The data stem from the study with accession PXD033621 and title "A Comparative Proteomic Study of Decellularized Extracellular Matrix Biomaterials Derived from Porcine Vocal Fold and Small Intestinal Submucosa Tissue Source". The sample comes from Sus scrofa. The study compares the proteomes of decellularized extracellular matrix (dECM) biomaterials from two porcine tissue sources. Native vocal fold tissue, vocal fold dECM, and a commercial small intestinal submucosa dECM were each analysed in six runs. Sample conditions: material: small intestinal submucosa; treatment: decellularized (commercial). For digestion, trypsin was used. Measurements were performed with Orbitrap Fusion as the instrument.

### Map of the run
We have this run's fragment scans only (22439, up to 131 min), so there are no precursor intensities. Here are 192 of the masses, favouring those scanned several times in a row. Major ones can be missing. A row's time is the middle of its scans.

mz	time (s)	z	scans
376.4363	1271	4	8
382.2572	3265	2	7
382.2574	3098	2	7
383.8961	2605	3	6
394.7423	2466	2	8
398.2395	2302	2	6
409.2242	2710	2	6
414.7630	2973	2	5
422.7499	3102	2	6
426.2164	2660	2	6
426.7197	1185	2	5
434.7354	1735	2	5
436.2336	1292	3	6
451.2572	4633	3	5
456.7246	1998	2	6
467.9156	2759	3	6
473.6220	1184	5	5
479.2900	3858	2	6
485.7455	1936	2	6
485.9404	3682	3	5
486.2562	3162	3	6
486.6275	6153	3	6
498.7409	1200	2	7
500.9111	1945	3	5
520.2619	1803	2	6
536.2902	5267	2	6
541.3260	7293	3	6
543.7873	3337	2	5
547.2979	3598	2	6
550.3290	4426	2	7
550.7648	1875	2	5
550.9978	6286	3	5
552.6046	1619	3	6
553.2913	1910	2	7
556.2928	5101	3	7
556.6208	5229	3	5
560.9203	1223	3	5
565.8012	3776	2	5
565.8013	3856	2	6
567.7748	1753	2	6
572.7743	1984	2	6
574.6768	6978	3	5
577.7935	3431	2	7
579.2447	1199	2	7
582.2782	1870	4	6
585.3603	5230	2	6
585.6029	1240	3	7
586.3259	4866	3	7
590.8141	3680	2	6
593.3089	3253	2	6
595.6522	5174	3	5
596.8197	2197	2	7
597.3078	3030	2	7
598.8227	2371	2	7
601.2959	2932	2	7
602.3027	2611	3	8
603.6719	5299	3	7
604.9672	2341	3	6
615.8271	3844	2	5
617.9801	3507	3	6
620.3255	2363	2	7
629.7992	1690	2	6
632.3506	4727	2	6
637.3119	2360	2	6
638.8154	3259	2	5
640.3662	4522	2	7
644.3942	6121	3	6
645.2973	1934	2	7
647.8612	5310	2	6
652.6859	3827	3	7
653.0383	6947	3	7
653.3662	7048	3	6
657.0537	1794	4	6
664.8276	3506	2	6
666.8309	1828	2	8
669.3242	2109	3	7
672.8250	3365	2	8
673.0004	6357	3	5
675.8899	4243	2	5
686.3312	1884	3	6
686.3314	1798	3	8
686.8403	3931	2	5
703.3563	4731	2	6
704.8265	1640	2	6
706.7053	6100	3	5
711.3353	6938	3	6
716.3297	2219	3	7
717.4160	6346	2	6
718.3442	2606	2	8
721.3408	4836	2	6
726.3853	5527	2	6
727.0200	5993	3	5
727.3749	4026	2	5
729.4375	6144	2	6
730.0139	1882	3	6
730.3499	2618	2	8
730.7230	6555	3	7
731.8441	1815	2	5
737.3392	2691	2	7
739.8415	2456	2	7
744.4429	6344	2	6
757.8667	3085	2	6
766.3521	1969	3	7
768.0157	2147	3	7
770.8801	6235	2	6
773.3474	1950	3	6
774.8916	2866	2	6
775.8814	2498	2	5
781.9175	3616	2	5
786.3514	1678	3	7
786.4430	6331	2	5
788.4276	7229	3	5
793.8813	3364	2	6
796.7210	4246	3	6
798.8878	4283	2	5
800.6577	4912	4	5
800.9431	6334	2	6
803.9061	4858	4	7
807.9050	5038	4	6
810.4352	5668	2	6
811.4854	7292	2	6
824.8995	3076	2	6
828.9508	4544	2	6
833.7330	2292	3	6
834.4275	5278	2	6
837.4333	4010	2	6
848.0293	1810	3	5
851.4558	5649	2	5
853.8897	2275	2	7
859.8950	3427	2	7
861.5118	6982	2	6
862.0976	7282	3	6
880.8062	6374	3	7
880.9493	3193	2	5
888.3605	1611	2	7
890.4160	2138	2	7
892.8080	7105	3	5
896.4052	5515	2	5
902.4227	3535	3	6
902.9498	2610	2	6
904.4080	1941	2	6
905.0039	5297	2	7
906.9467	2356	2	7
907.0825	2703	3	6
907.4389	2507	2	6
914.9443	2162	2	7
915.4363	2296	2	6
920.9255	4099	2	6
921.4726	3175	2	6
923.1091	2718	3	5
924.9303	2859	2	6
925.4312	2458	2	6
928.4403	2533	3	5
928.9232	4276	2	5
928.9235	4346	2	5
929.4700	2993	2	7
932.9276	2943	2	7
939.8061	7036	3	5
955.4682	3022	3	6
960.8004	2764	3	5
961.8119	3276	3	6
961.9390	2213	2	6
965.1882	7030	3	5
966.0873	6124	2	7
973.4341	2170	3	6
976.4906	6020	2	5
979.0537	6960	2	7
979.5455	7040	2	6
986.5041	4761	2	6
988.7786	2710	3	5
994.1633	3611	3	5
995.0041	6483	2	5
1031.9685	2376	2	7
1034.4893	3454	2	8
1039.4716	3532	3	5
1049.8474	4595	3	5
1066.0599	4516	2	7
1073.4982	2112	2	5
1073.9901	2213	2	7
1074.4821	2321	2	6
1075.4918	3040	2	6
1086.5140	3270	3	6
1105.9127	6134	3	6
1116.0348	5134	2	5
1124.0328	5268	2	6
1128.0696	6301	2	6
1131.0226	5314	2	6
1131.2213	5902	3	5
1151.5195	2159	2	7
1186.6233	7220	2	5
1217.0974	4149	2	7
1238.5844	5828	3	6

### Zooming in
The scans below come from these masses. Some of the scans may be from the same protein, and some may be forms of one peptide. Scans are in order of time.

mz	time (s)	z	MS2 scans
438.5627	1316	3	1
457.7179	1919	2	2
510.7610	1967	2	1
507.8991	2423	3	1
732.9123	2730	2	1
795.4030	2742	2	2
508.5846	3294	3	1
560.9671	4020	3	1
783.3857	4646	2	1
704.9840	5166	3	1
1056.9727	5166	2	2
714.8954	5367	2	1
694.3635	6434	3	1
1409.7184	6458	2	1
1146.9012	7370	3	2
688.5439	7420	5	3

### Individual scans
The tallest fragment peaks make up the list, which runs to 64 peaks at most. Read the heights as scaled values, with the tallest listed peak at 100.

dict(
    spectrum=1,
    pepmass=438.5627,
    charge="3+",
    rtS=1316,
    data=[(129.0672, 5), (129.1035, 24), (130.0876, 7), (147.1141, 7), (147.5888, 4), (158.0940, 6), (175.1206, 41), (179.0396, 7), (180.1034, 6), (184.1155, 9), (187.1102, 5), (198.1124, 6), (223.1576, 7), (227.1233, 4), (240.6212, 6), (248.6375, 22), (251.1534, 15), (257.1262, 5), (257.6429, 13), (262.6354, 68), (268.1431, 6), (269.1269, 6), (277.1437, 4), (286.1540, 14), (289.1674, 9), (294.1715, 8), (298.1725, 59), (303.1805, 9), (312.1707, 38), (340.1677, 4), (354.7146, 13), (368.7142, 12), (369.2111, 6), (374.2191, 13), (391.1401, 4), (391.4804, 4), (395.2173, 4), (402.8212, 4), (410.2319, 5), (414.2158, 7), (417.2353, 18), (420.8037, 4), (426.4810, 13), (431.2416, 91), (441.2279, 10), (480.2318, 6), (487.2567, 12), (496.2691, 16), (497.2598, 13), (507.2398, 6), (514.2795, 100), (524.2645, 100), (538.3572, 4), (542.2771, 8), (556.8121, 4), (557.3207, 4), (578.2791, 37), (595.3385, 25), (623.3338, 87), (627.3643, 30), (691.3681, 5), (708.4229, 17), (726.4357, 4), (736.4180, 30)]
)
Explained peaks:
ion	m/z
int. GA	129.0672
b2^2	147.5888
y1-NH3	158.0940
y1	175.1206
b3^2	198.1124
int. GAQ	257.1262
b4^2	262.6354
b2-NH3	277.1437
y2-NH3	286.1540
b2	294.1715
y2	303.1805
b5^2	312.1707
b6^2	368.7142
y3	374.2191
b3	395.2173
y4-NH3	414.2158
precursor-CH4SO^3	417.2353
y4	431.2416
a4	496.2691
b9-H2O^2	497.2598
b4-NH3	507.2398
y5-CH4SO	514.2795
b4	524.2645
y5	578.2791
a5	595.3385
b5	623.3338
y6-CH4SO	627.3643
y6	691.3681
a6	708.4229
y7-CH4SO	726.4357
b6	736.4180
First choice: HRTEVLM(ox)GAQR
How sure: very strong
From: Laminin subunit beta-2 (LAMB2, A0A8D0Q8X1)

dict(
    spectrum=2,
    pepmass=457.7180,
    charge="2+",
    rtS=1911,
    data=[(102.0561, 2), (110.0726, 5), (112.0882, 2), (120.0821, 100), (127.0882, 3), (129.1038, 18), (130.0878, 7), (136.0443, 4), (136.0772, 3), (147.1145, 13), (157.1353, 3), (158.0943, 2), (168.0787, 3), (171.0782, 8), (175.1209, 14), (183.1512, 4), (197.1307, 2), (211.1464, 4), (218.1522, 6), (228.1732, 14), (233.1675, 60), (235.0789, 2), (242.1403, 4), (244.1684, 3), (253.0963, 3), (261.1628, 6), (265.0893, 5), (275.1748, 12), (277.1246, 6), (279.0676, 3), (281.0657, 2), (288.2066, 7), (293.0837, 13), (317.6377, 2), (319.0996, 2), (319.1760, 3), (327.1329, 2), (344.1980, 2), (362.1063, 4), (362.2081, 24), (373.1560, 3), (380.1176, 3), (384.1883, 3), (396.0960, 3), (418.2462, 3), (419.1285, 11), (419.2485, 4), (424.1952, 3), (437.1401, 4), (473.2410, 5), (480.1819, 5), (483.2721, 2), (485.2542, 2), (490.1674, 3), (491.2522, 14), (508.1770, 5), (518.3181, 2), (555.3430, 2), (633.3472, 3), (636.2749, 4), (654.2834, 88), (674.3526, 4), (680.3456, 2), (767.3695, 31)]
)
Explained peaks:
ion	m/z
E immonium	102.0561
F immonium	120.0821
y1-H2O	129.1038
y1-NH3	130.0878
y1	147.1145
y2	218.1522
a2	233.1675
b2	261.1628
int. M(diox)E-CO	265.0893
y3	275.1748
int. IM(diox)	277.1246
int. M(diox)E	293.0837
y4-H2O	344.1980
int. M(diox)ES-H2O	362.1063
y4	362.2081
int. M(diox)ES	380.1176
y7^2	384.1883
b3	424.1952
int. M(diox)ESG	437.1401
y5-H2O	473.2410
y5	491.2522
y6-H2O	636.2749
y6	654.2834
y7	767.3695
First choice: FIM(diox)ESGAK
How sure: strong
From: Small ribosomal subunit protein uS3 (RPS3, Q0Z8U2)

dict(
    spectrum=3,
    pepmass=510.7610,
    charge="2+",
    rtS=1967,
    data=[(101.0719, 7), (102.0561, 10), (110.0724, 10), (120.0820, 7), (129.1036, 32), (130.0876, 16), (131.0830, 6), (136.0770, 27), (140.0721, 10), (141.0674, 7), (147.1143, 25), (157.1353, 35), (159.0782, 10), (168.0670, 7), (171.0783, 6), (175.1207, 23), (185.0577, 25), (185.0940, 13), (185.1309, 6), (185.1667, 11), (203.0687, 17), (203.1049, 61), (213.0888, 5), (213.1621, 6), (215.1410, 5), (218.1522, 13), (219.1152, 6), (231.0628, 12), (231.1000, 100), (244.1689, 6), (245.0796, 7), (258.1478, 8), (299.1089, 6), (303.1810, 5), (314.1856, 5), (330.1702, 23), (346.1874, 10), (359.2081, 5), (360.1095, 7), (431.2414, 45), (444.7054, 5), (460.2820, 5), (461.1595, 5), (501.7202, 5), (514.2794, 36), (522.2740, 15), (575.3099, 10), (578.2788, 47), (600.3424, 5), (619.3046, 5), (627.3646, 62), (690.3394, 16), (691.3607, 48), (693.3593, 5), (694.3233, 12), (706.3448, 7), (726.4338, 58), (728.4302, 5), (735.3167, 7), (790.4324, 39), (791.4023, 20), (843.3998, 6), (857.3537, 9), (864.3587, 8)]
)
Against scan 1, the neutral mass is about 293.16 Da lighter. The peaks in common include scan 1's y1, y2, y4, y5 and y6. Shifted by that mass: scan 1's b4 to 231.1000 (b2 here), b5 to 330.1702 (b3 here).
Explained peaks:
ion	m/z
Q immonium	101.0719
E immonium	102.0561
y1	175.1207
a2	203.1049
b2-H2O	213.0888
b2	231.1000
y2	303.1810
y6-CH4SO^2	314.1856
b3	330.1702
y6^2	346.1874
y4	431.2414
y5-CH4SO	514.2794
y5	578.2788
y6-CH4SO	627.3646
y6	691.3607
y7-CH4SO	726.4338
y7	790.4324
First choice: TEVLM(ox)GAQR
How sure: very strong
From: Laminin subunit beta-2 (LAMB2, A0A8D0Q8X1)

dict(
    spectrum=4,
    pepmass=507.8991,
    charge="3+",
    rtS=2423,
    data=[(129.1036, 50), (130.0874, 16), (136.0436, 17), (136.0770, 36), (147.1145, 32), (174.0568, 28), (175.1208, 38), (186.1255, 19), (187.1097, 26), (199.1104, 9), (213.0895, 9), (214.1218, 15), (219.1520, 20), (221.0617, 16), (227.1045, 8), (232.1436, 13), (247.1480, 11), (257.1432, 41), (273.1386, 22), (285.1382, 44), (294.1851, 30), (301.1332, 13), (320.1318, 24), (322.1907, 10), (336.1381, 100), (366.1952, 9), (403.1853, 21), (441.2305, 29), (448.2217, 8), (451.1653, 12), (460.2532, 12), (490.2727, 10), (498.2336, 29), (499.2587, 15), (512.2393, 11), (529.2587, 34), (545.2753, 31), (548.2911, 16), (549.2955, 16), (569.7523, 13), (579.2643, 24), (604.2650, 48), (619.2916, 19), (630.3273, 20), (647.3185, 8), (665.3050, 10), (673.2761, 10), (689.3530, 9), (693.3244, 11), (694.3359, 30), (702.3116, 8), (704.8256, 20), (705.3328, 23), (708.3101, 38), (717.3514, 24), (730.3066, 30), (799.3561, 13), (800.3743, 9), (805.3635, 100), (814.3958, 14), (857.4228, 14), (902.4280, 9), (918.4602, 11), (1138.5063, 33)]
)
Explained peaks:
ion	m/z
y1	175.1208
int. PE-CO	199.1104
int. FV-CO	219.1520
int. GM(diox)	221.0617
int. PE	227.1045
int. FV	247.1480
a2	257.1432
b2	285.1382
int. VGM(diox)	320.1318
y2	336.1381
b3-H2O	366.1952
y6^2	403.1853
b4	441.2305
y3	451.1653
y9^2	569.7523
y4	579.2643
b5	604.2650
y10^2	619.2916
a6	689.3530
y5	708.3101
b6	717.3514
y6	805.3635
b7	814.3958
y9	1138.5063
First choice: HFVGM(diox)LPEKDC(cm)R
How sure: strong
From: Destrin (DSTN, P60982)

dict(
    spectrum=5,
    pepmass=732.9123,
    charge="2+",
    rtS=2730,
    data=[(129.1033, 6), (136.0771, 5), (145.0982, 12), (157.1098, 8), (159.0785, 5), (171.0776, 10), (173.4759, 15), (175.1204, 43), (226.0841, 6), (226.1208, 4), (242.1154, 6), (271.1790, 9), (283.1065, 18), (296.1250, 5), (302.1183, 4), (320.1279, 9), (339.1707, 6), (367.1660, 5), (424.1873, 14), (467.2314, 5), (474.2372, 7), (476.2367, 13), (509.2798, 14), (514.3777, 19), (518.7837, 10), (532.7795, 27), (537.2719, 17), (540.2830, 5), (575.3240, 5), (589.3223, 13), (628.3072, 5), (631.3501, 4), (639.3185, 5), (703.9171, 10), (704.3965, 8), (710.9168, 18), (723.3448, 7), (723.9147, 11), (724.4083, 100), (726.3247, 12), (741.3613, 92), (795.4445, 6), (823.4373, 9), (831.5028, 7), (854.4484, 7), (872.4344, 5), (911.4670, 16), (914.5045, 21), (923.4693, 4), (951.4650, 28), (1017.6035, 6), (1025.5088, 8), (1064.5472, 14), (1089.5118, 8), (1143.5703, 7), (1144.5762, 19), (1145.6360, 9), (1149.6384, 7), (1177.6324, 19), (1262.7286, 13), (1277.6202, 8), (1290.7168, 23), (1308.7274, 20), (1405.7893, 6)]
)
Explained peaks:
ion	m/z
Y immonium	136.0771
y1-H2O	157.1098
y1	175.1204
y2-NH3	271.1790
b7-H2O^2	467.2314
b7^2	476.2367
y4	514.3777
b8^2	532.7795
b9^2	589.3223
precursor-H2O^2	723.9147
precursor-NH3^2	724.4083
y7	831.5028
a7	923.4693
b7	951.4650
y8	1017.6035
b8	1064.5472
a9	1149.6384
b9	1177.6324
a10	1262.7286
b10	1290.7168
y10	1308.7274
First choice: RYQK(cm)STELLIR
How sure: moderate
From: Histone H3.3 (H3-3A, Q71LE2), if the peptide is right

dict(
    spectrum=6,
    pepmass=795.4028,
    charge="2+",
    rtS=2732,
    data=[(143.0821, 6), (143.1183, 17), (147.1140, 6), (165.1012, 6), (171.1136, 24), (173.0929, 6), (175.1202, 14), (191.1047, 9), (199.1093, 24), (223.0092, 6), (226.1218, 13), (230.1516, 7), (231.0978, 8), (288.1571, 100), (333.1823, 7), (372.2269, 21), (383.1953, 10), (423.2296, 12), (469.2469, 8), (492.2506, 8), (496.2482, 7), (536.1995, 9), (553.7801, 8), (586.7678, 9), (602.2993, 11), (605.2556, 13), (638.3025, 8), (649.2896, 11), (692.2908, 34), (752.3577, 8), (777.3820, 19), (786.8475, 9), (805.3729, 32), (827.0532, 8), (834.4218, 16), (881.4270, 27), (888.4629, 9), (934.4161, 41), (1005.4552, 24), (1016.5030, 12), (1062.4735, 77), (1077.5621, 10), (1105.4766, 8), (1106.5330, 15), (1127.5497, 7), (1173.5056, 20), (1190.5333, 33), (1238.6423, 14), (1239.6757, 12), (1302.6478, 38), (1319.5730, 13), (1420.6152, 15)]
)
Explained peaks:
ion	m/z
y2-H2O	173.0929
y2	191.1047
b3-NH3	226.1218
y3	288.1571
b5	469.2469
int. PEPPA	492.2506
b11^2	553.7801
b12^2	602.2993
int. PPAM(ox)PQ	638.3025
b9	881.4270
b11	1106.5330
b13	1302.6478
First choice: GGKPEPPAM(ox)PQPVPTA
How sure: very weak
Alternative assignments: GGKPEP(ox)PAMPQPVPTA [very weak]; GGKPEPP(ox)AMPQPVPTA [very weak]
Positional isomers that this scan does not fully resolve.
From: Small ribosomal subunit protein uS3 (RPS3, Q0Z8U2), if the peptide is right

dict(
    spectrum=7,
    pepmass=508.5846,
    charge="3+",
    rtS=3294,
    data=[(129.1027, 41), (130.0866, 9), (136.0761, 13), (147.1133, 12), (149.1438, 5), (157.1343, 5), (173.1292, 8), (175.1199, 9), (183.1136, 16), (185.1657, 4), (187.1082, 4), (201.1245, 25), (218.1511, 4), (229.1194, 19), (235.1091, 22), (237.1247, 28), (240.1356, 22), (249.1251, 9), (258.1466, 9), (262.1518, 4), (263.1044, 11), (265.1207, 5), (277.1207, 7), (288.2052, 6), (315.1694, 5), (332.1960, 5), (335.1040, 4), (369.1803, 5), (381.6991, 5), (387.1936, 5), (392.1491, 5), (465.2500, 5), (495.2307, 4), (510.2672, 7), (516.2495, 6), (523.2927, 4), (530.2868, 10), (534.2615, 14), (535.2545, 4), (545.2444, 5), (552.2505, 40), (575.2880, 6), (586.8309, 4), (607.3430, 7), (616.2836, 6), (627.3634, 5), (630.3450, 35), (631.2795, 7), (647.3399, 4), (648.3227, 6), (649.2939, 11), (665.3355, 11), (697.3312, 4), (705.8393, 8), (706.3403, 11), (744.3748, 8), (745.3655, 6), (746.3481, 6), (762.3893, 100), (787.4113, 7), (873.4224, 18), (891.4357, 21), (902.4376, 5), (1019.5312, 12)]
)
Explained peaks:
ion	m/z
y1-H2O	129.1027
y1-NH3	130.0866
y1	147.1133
a2	201.1245
y2	218.1511
b2	229.1194
int. DF-CO	235.1091
int. EK-H2O	240.1356
int. FE-CO	249.1251
int. EK	258.1466
int. DF	263.1044
int. FE	277.1207
y3-NH3	315.1694
y3	332.1960
int. GM(diox)N	335.1040
int. EKE-H2O	369.1803
y7^2	381.6991
int. EKE	387.1936
int. DFE	392.1491
y4	495.2307
y9^2	510.2672
int. FEKE	534.2615
int. PLGM(diox)N	545.2444
y5	552.2505
int. PLGM(diox)NA	616.2836
y11^2	648.3227
y6	665.3355
y12-NH3^2	697.3312
y12^2	705.8393
y12^2 13C	706.3403
b6-H2O	744.3748
y7-NH3	745.3655
y7	762.3893
y8-H2O	873.4224
y8	891.4357
y9	1019.5312
First choice: IDFEKEPLGM(diox)NAK
How sure: strong
From: Cytoplasmic aconitate hydratase (ACO1, A0A8D1WH67)

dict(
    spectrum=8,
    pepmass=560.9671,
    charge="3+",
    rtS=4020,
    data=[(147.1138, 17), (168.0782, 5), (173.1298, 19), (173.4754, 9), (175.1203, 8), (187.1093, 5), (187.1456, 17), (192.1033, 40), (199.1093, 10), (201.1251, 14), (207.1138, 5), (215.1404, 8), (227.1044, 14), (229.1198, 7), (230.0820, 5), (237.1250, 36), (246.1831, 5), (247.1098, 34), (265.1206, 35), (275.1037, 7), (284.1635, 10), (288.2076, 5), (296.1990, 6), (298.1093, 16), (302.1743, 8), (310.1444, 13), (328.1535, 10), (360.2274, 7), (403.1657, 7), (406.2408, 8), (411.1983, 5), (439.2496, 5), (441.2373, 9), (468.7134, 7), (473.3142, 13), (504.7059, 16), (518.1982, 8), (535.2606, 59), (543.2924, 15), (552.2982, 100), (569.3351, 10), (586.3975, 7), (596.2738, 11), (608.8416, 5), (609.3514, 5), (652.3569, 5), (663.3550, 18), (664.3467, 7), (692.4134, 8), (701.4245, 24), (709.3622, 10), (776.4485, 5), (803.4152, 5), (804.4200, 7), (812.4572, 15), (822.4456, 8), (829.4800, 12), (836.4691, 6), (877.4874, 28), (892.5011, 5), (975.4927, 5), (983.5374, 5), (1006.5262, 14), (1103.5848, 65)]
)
Explained peaks:
ion	m/z
y1	147.1138
int. IS-CO	173.1298
int. TI-CO	187.1456
int. PE-CO	199.1093
int. IS	201.1251
int. TI	215.1404
int. PE	227.1044
a2	237.1250
b2-H2O	247.1098
b2	265.1206
int. TIS-H2O	284.1635
int. TIS	302.1743
y2	310.1444
int. PET	328.1535
y7^2	439.2496
int. IPET	441.2373
y4	535.2606
y9-H2O^2	543.2924
y9^2	552.2982
int. PETLK	569.3351
y10^2	608.8416
y11^2	652.3569
y5	663.3550
y6	776.4485
b7	804.4200
y7	877.4874
y8	1006.5262
y9	1103.5848
First choice: YTISIPETLKPQM(diox)K
How sure: strong
From: Cytoplasmic aconitate hydratase (ACO1, A0A8D1WH67)

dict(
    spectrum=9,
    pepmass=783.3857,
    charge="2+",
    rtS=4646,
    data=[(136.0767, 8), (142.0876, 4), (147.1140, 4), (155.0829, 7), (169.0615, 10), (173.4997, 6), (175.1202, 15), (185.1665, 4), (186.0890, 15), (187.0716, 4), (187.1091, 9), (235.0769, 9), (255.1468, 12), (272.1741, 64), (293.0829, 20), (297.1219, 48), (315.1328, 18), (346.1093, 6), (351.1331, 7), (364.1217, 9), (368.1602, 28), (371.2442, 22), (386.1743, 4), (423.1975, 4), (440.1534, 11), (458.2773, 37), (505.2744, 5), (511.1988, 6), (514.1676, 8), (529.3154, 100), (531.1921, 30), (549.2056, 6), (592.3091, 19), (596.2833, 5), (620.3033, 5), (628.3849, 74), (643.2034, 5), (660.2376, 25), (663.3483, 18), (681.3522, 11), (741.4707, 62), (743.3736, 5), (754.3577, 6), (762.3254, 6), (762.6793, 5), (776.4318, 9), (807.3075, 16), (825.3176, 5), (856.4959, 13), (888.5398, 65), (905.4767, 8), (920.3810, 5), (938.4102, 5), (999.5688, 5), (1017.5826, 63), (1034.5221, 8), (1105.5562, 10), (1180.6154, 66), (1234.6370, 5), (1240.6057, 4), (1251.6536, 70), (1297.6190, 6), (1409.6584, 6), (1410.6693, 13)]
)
Explained peaks:
ion	m/z
b2-H2O	169.0615
y1	175.1202
int. GQ	186.0890
b2	187.0716
int. SV	187.1091
int. AM(diox)	235.0769
y2-NH3	255.1468
y2	272.1741
int. M(diox)E	293.0829
b3-H2O	297.1219
b3	315.1328
int. AM(diox)E-H2O	346.1093
int. AM(diox)E	364.1217
b4-H2O	368.1602
y3	371.2442
b4	386.1743
int. M(diox)EF	440.1534
y4	458.2773
y5	529.3154
b5-H2O	531.1921
b5	549.2056
y6	628.3849
b6-H2O	660.2376
y12-H2O^2	681.3522
y7	741.4707
b7-H2O	807.3075
b7	825.3176
y8	888.5398
b8	938.4102
y9-H2O	999.5688
y9	1017.5826
y10	1180.6154
y11-NH3	1234.6370
y11	1251.6536
First choice: EGQAM(diox)EFLVASVPR
How sure: strong
From: Laminin subunit beta-2 (LAMB2, A0A8D0Q8X1)

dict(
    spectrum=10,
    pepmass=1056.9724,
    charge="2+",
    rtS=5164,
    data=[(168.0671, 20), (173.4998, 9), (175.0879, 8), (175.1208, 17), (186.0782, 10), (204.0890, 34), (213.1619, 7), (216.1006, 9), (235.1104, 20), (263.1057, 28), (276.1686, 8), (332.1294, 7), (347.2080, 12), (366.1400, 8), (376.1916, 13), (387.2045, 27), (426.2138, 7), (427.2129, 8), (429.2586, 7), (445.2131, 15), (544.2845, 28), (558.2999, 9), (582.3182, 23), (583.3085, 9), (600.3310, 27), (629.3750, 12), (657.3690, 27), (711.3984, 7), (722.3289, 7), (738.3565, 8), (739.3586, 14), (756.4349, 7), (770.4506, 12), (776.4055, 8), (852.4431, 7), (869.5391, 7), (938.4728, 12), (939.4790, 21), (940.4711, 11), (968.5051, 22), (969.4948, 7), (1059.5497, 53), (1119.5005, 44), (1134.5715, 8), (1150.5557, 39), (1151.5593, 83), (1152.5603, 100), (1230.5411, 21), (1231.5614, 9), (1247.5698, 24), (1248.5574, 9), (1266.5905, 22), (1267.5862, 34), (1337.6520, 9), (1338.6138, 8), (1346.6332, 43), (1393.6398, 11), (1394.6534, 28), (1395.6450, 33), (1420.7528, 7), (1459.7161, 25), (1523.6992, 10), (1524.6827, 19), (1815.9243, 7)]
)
Explained peaks:
ion	m/z
y1	175.1208
a2	235.1104
b2	263.1057
y2	276.1686
y3	347.2080
b3	376.1916
b4-H2O	445.2131
y6	738.3565
y8	938.4728
y10	1150.5557
y11-H2O	1247.5698
y11-NH3	1248.5574
y13	1393.6398
First choice: DFLSQEGADPDSIEM(diox)VATR
How sure: strong
From: Laminin subunit beta-2 (LAMB2, A0A8D0Q8X1)

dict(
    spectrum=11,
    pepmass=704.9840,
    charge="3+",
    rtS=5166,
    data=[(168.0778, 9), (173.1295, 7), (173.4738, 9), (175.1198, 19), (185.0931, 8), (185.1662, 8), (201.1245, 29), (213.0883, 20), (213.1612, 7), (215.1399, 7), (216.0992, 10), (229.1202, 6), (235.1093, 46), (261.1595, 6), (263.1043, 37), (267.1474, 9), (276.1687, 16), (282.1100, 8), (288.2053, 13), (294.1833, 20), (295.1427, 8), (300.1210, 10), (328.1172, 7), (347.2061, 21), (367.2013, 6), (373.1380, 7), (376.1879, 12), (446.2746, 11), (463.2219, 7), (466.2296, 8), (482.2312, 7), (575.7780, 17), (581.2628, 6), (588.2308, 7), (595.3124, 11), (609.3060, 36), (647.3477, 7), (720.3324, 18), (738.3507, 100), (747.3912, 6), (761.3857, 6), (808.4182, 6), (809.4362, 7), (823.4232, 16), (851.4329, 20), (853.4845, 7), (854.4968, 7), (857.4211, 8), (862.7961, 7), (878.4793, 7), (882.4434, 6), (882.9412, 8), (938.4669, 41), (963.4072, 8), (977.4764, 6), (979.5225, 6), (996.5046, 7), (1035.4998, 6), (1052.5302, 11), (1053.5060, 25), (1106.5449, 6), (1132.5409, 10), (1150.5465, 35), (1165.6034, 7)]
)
The same neutral mass as scan 10, at another charge and at about the same time. Recurring here: scan 10's b2, b3, y1, y2, y3, y6, y8 and y10.
Explained peaks:
ion	m/z
int. LS-CO	173.1295
y1	175.1198
int. DP-CO	185.0931
int. LS	201.1245
int. DP	213.0883
int. SQ	216.0992
a2	235.1093
int. FL	261.1595
b2	263.1043
y2	276.1687
int. PDS-H2O	282.1100
int. PDS	300.1210
int. DPD	328.1172
y3	347.2061
int. EGAD	373.1380
b3	376.1879
y4	446.2746
b4	463.2219
y10^2	575.7780
y5	609.3060
y6	738.3507
y7	851.4329
y8	938.4669
b9	963.4072
y10-H2O	1132.5409
y10	1150.5465
First choice: DFLSQEGADPDSIEM(diox)VATR
How sure: strong
From: Laminin subunit beta-2 (LAMB2, A0A8D0Q8X1)

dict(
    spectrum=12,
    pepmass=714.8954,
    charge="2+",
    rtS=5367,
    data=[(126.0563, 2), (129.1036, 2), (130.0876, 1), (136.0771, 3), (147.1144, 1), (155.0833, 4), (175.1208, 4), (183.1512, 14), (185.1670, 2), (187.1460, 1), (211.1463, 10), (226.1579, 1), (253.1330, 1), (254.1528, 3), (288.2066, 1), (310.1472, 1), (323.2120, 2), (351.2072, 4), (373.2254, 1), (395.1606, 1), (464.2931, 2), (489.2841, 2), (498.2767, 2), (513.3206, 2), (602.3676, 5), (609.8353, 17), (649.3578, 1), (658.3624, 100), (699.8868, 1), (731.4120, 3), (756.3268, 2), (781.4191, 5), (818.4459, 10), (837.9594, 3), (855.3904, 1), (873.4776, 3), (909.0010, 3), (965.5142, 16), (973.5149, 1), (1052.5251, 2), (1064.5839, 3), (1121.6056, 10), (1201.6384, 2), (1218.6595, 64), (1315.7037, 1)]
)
Explained peaks:
ion	m/z
int. PG	155.0833
y1	175.1208
a2	183.1512
b2	211.1463
int. PGV	254.1528
y2	288.2066
int. PPGV	351.2072
b5	464.2931
y4	489.2841
int. PPGVF	498.2767
y5	602.3676
y11^2	609.8353
y12-H2O^2	649.3578
y12^2	658.3624
y6	731.4120
y7	818.4459
y8	965.5142
y9	1064.5839
y10	1121.6056
y11-NH3	1201.6384
y11	1218.6595
y12	1315.7037
First choice: IPPGVFSELSNLR
How sure: very strong
From: Podocan (PODN, A0A8D1Y9A2)

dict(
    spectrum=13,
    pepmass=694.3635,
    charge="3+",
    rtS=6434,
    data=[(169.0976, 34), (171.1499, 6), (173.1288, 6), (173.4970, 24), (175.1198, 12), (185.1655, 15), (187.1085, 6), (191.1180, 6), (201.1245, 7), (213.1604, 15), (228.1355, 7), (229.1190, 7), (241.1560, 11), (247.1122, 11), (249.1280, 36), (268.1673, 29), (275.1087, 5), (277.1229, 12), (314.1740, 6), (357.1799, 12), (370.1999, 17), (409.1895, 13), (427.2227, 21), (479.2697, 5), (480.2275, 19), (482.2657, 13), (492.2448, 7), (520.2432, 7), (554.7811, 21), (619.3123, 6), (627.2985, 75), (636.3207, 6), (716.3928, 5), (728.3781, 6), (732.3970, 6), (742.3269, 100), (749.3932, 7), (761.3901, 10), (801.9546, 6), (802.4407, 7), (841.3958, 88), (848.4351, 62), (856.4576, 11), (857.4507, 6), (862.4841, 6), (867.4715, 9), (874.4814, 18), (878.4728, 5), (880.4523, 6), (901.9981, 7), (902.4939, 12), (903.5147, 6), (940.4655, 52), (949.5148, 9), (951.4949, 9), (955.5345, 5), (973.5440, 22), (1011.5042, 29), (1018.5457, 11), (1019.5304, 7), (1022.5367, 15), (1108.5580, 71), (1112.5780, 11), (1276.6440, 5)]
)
Explained peaks:
ion	m/z
int. PA	169.0976
y1	175.1198
a2	185.1655
b2	213.1604
int. FT	249.1280
int. VPA	268.1673
int. VVD	314.1740
int. LQD	357.1799
y3	409.1895
y4	480.2275
int. PAVVD	482.2657
y10^2	554.7811
y5	627.2985
y6	742.3269
y7	841.3958
b8-H2O	856.4576
b8-NH3	857.4507
b8	874.4814
y8	940.4655
b9-H2O	955.5345
b9	973.5440
y9	1011.5042
y10	1108.5580
First choice: VILQDFTGVPAVVDFAAM(diox)R
How sure: strong
From: Cytoplasmic aconitate hydratase (ACO1, A0A8D1WH67)

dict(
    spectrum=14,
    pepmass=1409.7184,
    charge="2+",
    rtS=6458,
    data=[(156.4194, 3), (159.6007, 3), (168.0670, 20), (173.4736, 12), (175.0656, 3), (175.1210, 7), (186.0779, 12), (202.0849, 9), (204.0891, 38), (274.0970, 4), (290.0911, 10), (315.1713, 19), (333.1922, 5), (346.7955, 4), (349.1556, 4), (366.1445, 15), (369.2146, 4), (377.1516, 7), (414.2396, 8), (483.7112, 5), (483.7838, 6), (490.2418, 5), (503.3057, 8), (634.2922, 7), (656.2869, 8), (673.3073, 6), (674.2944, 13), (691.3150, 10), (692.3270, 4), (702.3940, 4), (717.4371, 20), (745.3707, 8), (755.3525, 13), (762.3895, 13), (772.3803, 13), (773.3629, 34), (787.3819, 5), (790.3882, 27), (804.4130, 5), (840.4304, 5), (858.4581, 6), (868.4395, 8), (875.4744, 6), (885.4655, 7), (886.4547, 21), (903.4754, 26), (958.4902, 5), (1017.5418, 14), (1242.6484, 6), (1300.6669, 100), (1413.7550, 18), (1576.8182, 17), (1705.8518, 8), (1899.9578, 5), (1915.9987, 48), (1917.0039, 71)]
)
Explained peaks:
ion	m/z
y1	175.1210
b2	202.0849
b3	315.1713
y3	333.1922
int. VGM(diox)G	377.1516
b4	414.2396
y5	503.3057
b6	634.2922
b7-H2O	673.3073
b7-NH3	674.2944
b7	691.3150
y7	717.4371
a8	762.3895
b8-H2O	772.3803
b8-NH3	773.3629
b8	790.3882
a9	875.4744
b9-H2O	885.4655
b9-NH3	886.4547
b9	903.4754
y18^2	958.4902
y10	1017.5418
b12	1242.6484
y13	1300.6669
y14	1413.7550
y15	1576.8182
y16	1705.8518
y18	1915.9987
y18 13C	1917.0039
First choice: SNLVGM(diox)GVIPLEYLPGENADTLGLTGR
How sure: strong
From: Cytoplasmic aconitate hydratase (ACO1, A0A8D1WH67)

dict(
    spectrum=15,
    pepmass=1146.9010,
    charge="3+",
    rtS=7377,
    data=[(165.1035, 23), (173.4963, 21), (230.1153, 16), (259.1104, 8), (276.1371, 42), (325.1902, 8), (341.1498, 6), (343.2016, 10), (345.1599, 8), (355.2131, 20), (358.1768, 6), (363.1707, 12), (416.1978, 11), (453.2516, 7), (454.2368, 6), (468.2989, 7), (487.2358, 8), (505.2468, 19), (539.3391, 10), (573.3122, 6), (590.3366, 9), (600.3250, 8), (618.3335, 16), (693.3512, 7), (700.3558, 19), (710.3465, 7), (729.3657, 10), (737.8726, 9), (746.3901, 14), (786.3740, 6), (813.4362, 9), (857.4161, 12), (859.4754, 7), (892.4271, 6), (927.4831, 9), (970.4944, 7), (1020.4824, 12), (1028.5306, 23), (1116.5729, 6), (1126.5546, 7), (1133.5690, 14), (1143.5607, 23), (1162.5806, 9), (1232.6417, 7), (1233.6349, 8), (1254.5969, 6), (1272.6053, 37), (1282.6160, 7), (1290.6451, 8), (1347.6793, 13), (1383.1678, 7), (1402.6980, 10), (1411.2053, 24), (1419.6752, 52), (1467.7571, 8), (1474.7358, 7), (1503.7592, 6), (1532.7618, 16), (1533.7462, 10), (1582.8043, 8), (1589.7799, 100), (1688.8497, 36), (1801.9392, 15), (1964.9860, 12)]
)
Explained peaks:
ion	m/z
int. SAA	230.1153
b2-NH3	259.1104
b2	276.1371
int. SAAI	343.2016
b3-H2O	345.1599
y3	355.2131
int. QSAA	358.1768
b3	363.1707
b4-H2O	416.1978
y4	468.2989
b5-H2O	487.2358
b5	505.2468
y5	539.3391
a6	590.3366
b6-H2O	600.3250
b6	618.3335
y6	700.3558
y12^2	710.3465
b8-NH3	729.3657
b8	746.3901
y7	813.4362
b9	859.4754
y8	927.4831
y9	1028.5306
b11	1116.5729
y20^2	1126.5546
y10	1143.5607
y11-H2O	1254.5969
y11	1272.6053
y23^2	1290.6451
y26-NH3^2	1402.6980
y26^2	1411.2053
y12	1419.6752
y27^2	1467.7571
b15	1474.7358
y13	1532.7618
y14	1589.7799
y15	1688.8497
y16	1801.9392
y17	1964.9860
First choice: FQSAAIGALQEASEAYLVGLFEDTNLC(cm)AIHAK
How sure: very strong
From: Histone H3.3 (H3-3A, Q71LE2)

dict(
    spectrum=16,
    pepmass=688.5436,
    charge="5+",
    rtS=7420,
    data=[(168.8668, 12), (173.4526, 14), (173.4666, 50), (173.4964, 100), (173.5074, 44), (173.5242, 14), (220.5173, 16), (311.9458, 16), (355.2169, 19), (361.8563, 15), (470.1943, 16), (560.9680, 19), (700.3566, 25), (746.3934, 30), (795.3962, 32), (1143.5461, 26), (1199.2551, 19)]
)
Same neutral mass as scan 15, at another charge. Shared peaks include scan 15's b8, y6 and y10.
Explained peaks:
ion	m/z
y6	700.3566
b8	746.3934
y14^2	795.3962
y10	1143.5461
First choice: FQSAAIGALQEASEAYLVGLFEDTNLC(cm)AIHAK
How sure: weak
From: Histone H3.3 (H3-3A, Q71LE2), if the peptide is right

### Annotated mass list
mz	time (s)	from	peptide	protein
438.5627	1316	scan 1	HRTEVLM(ox)GAQR	LAMB2
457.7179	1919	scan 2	FIM(diox)ESGAK	RPS3
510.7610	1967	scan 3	TEVLM(ox)GAQR	LAMB2
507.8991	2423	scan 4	HFVGM(diox)LPEKDC(cm)R	DSTN
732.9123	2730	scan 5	RYQK(cm)STELLIR (uncertain)	H3-3A, if the peptide is right
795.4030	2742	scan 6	GGKPEPPAM(ox)PQPVPTA (only a guess)	RPS3, if the peptide is right
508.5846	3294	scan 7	IDFEKEPLGM(diox)NAK	ACO1
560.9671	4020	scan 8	YTISIPETLKPQM(diox)K	ACO1
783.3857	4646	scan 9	EGQAM(diox)EFLVASVPR	LAMB2
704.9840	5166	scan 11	DFLSQEGADPDSIEM(diox)VATR	LAMB2
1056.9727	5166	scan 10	DFLSQEGADPDSIEM(diox)VATR	LAMB2
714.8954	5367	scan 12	IPPGVFSELSNLR	PODN
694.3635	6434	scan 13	VILQDFTGVPAVVDFAAM(diox)R	ACO1
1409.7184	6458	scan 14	SNLVGM(diox)GVIPLEYLPGENADTLGLTGR	ACO1
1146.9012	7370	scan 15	FQSAAIGALQEASEAYLVGLFEDTNLC(cm)AIHAK	H3-3A
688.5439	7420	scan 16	FQSAAIGALQEASEAYLVGLFEDTNLC(cm)AIHAK (uncertain)	H3-3A, if the peptide is right

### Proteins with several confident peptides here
- Scans 1, 3, 9, 10 and 11: 4 peptides of Laminin subunit beta-2 (LAMB2, A0A8D0Q8X1). These scans cover residues 687-700, 1454-1464 and 1609-1627 of its 1886 residues.
- Scans 7, 8, 13 and 14: 4 peptides of Cytoplasmic aconitate hydratase (ACO1, A0A8D1WH67). These scans cover residues 83-101, 568-580, 806-832 and 835-848 of its 919 residues.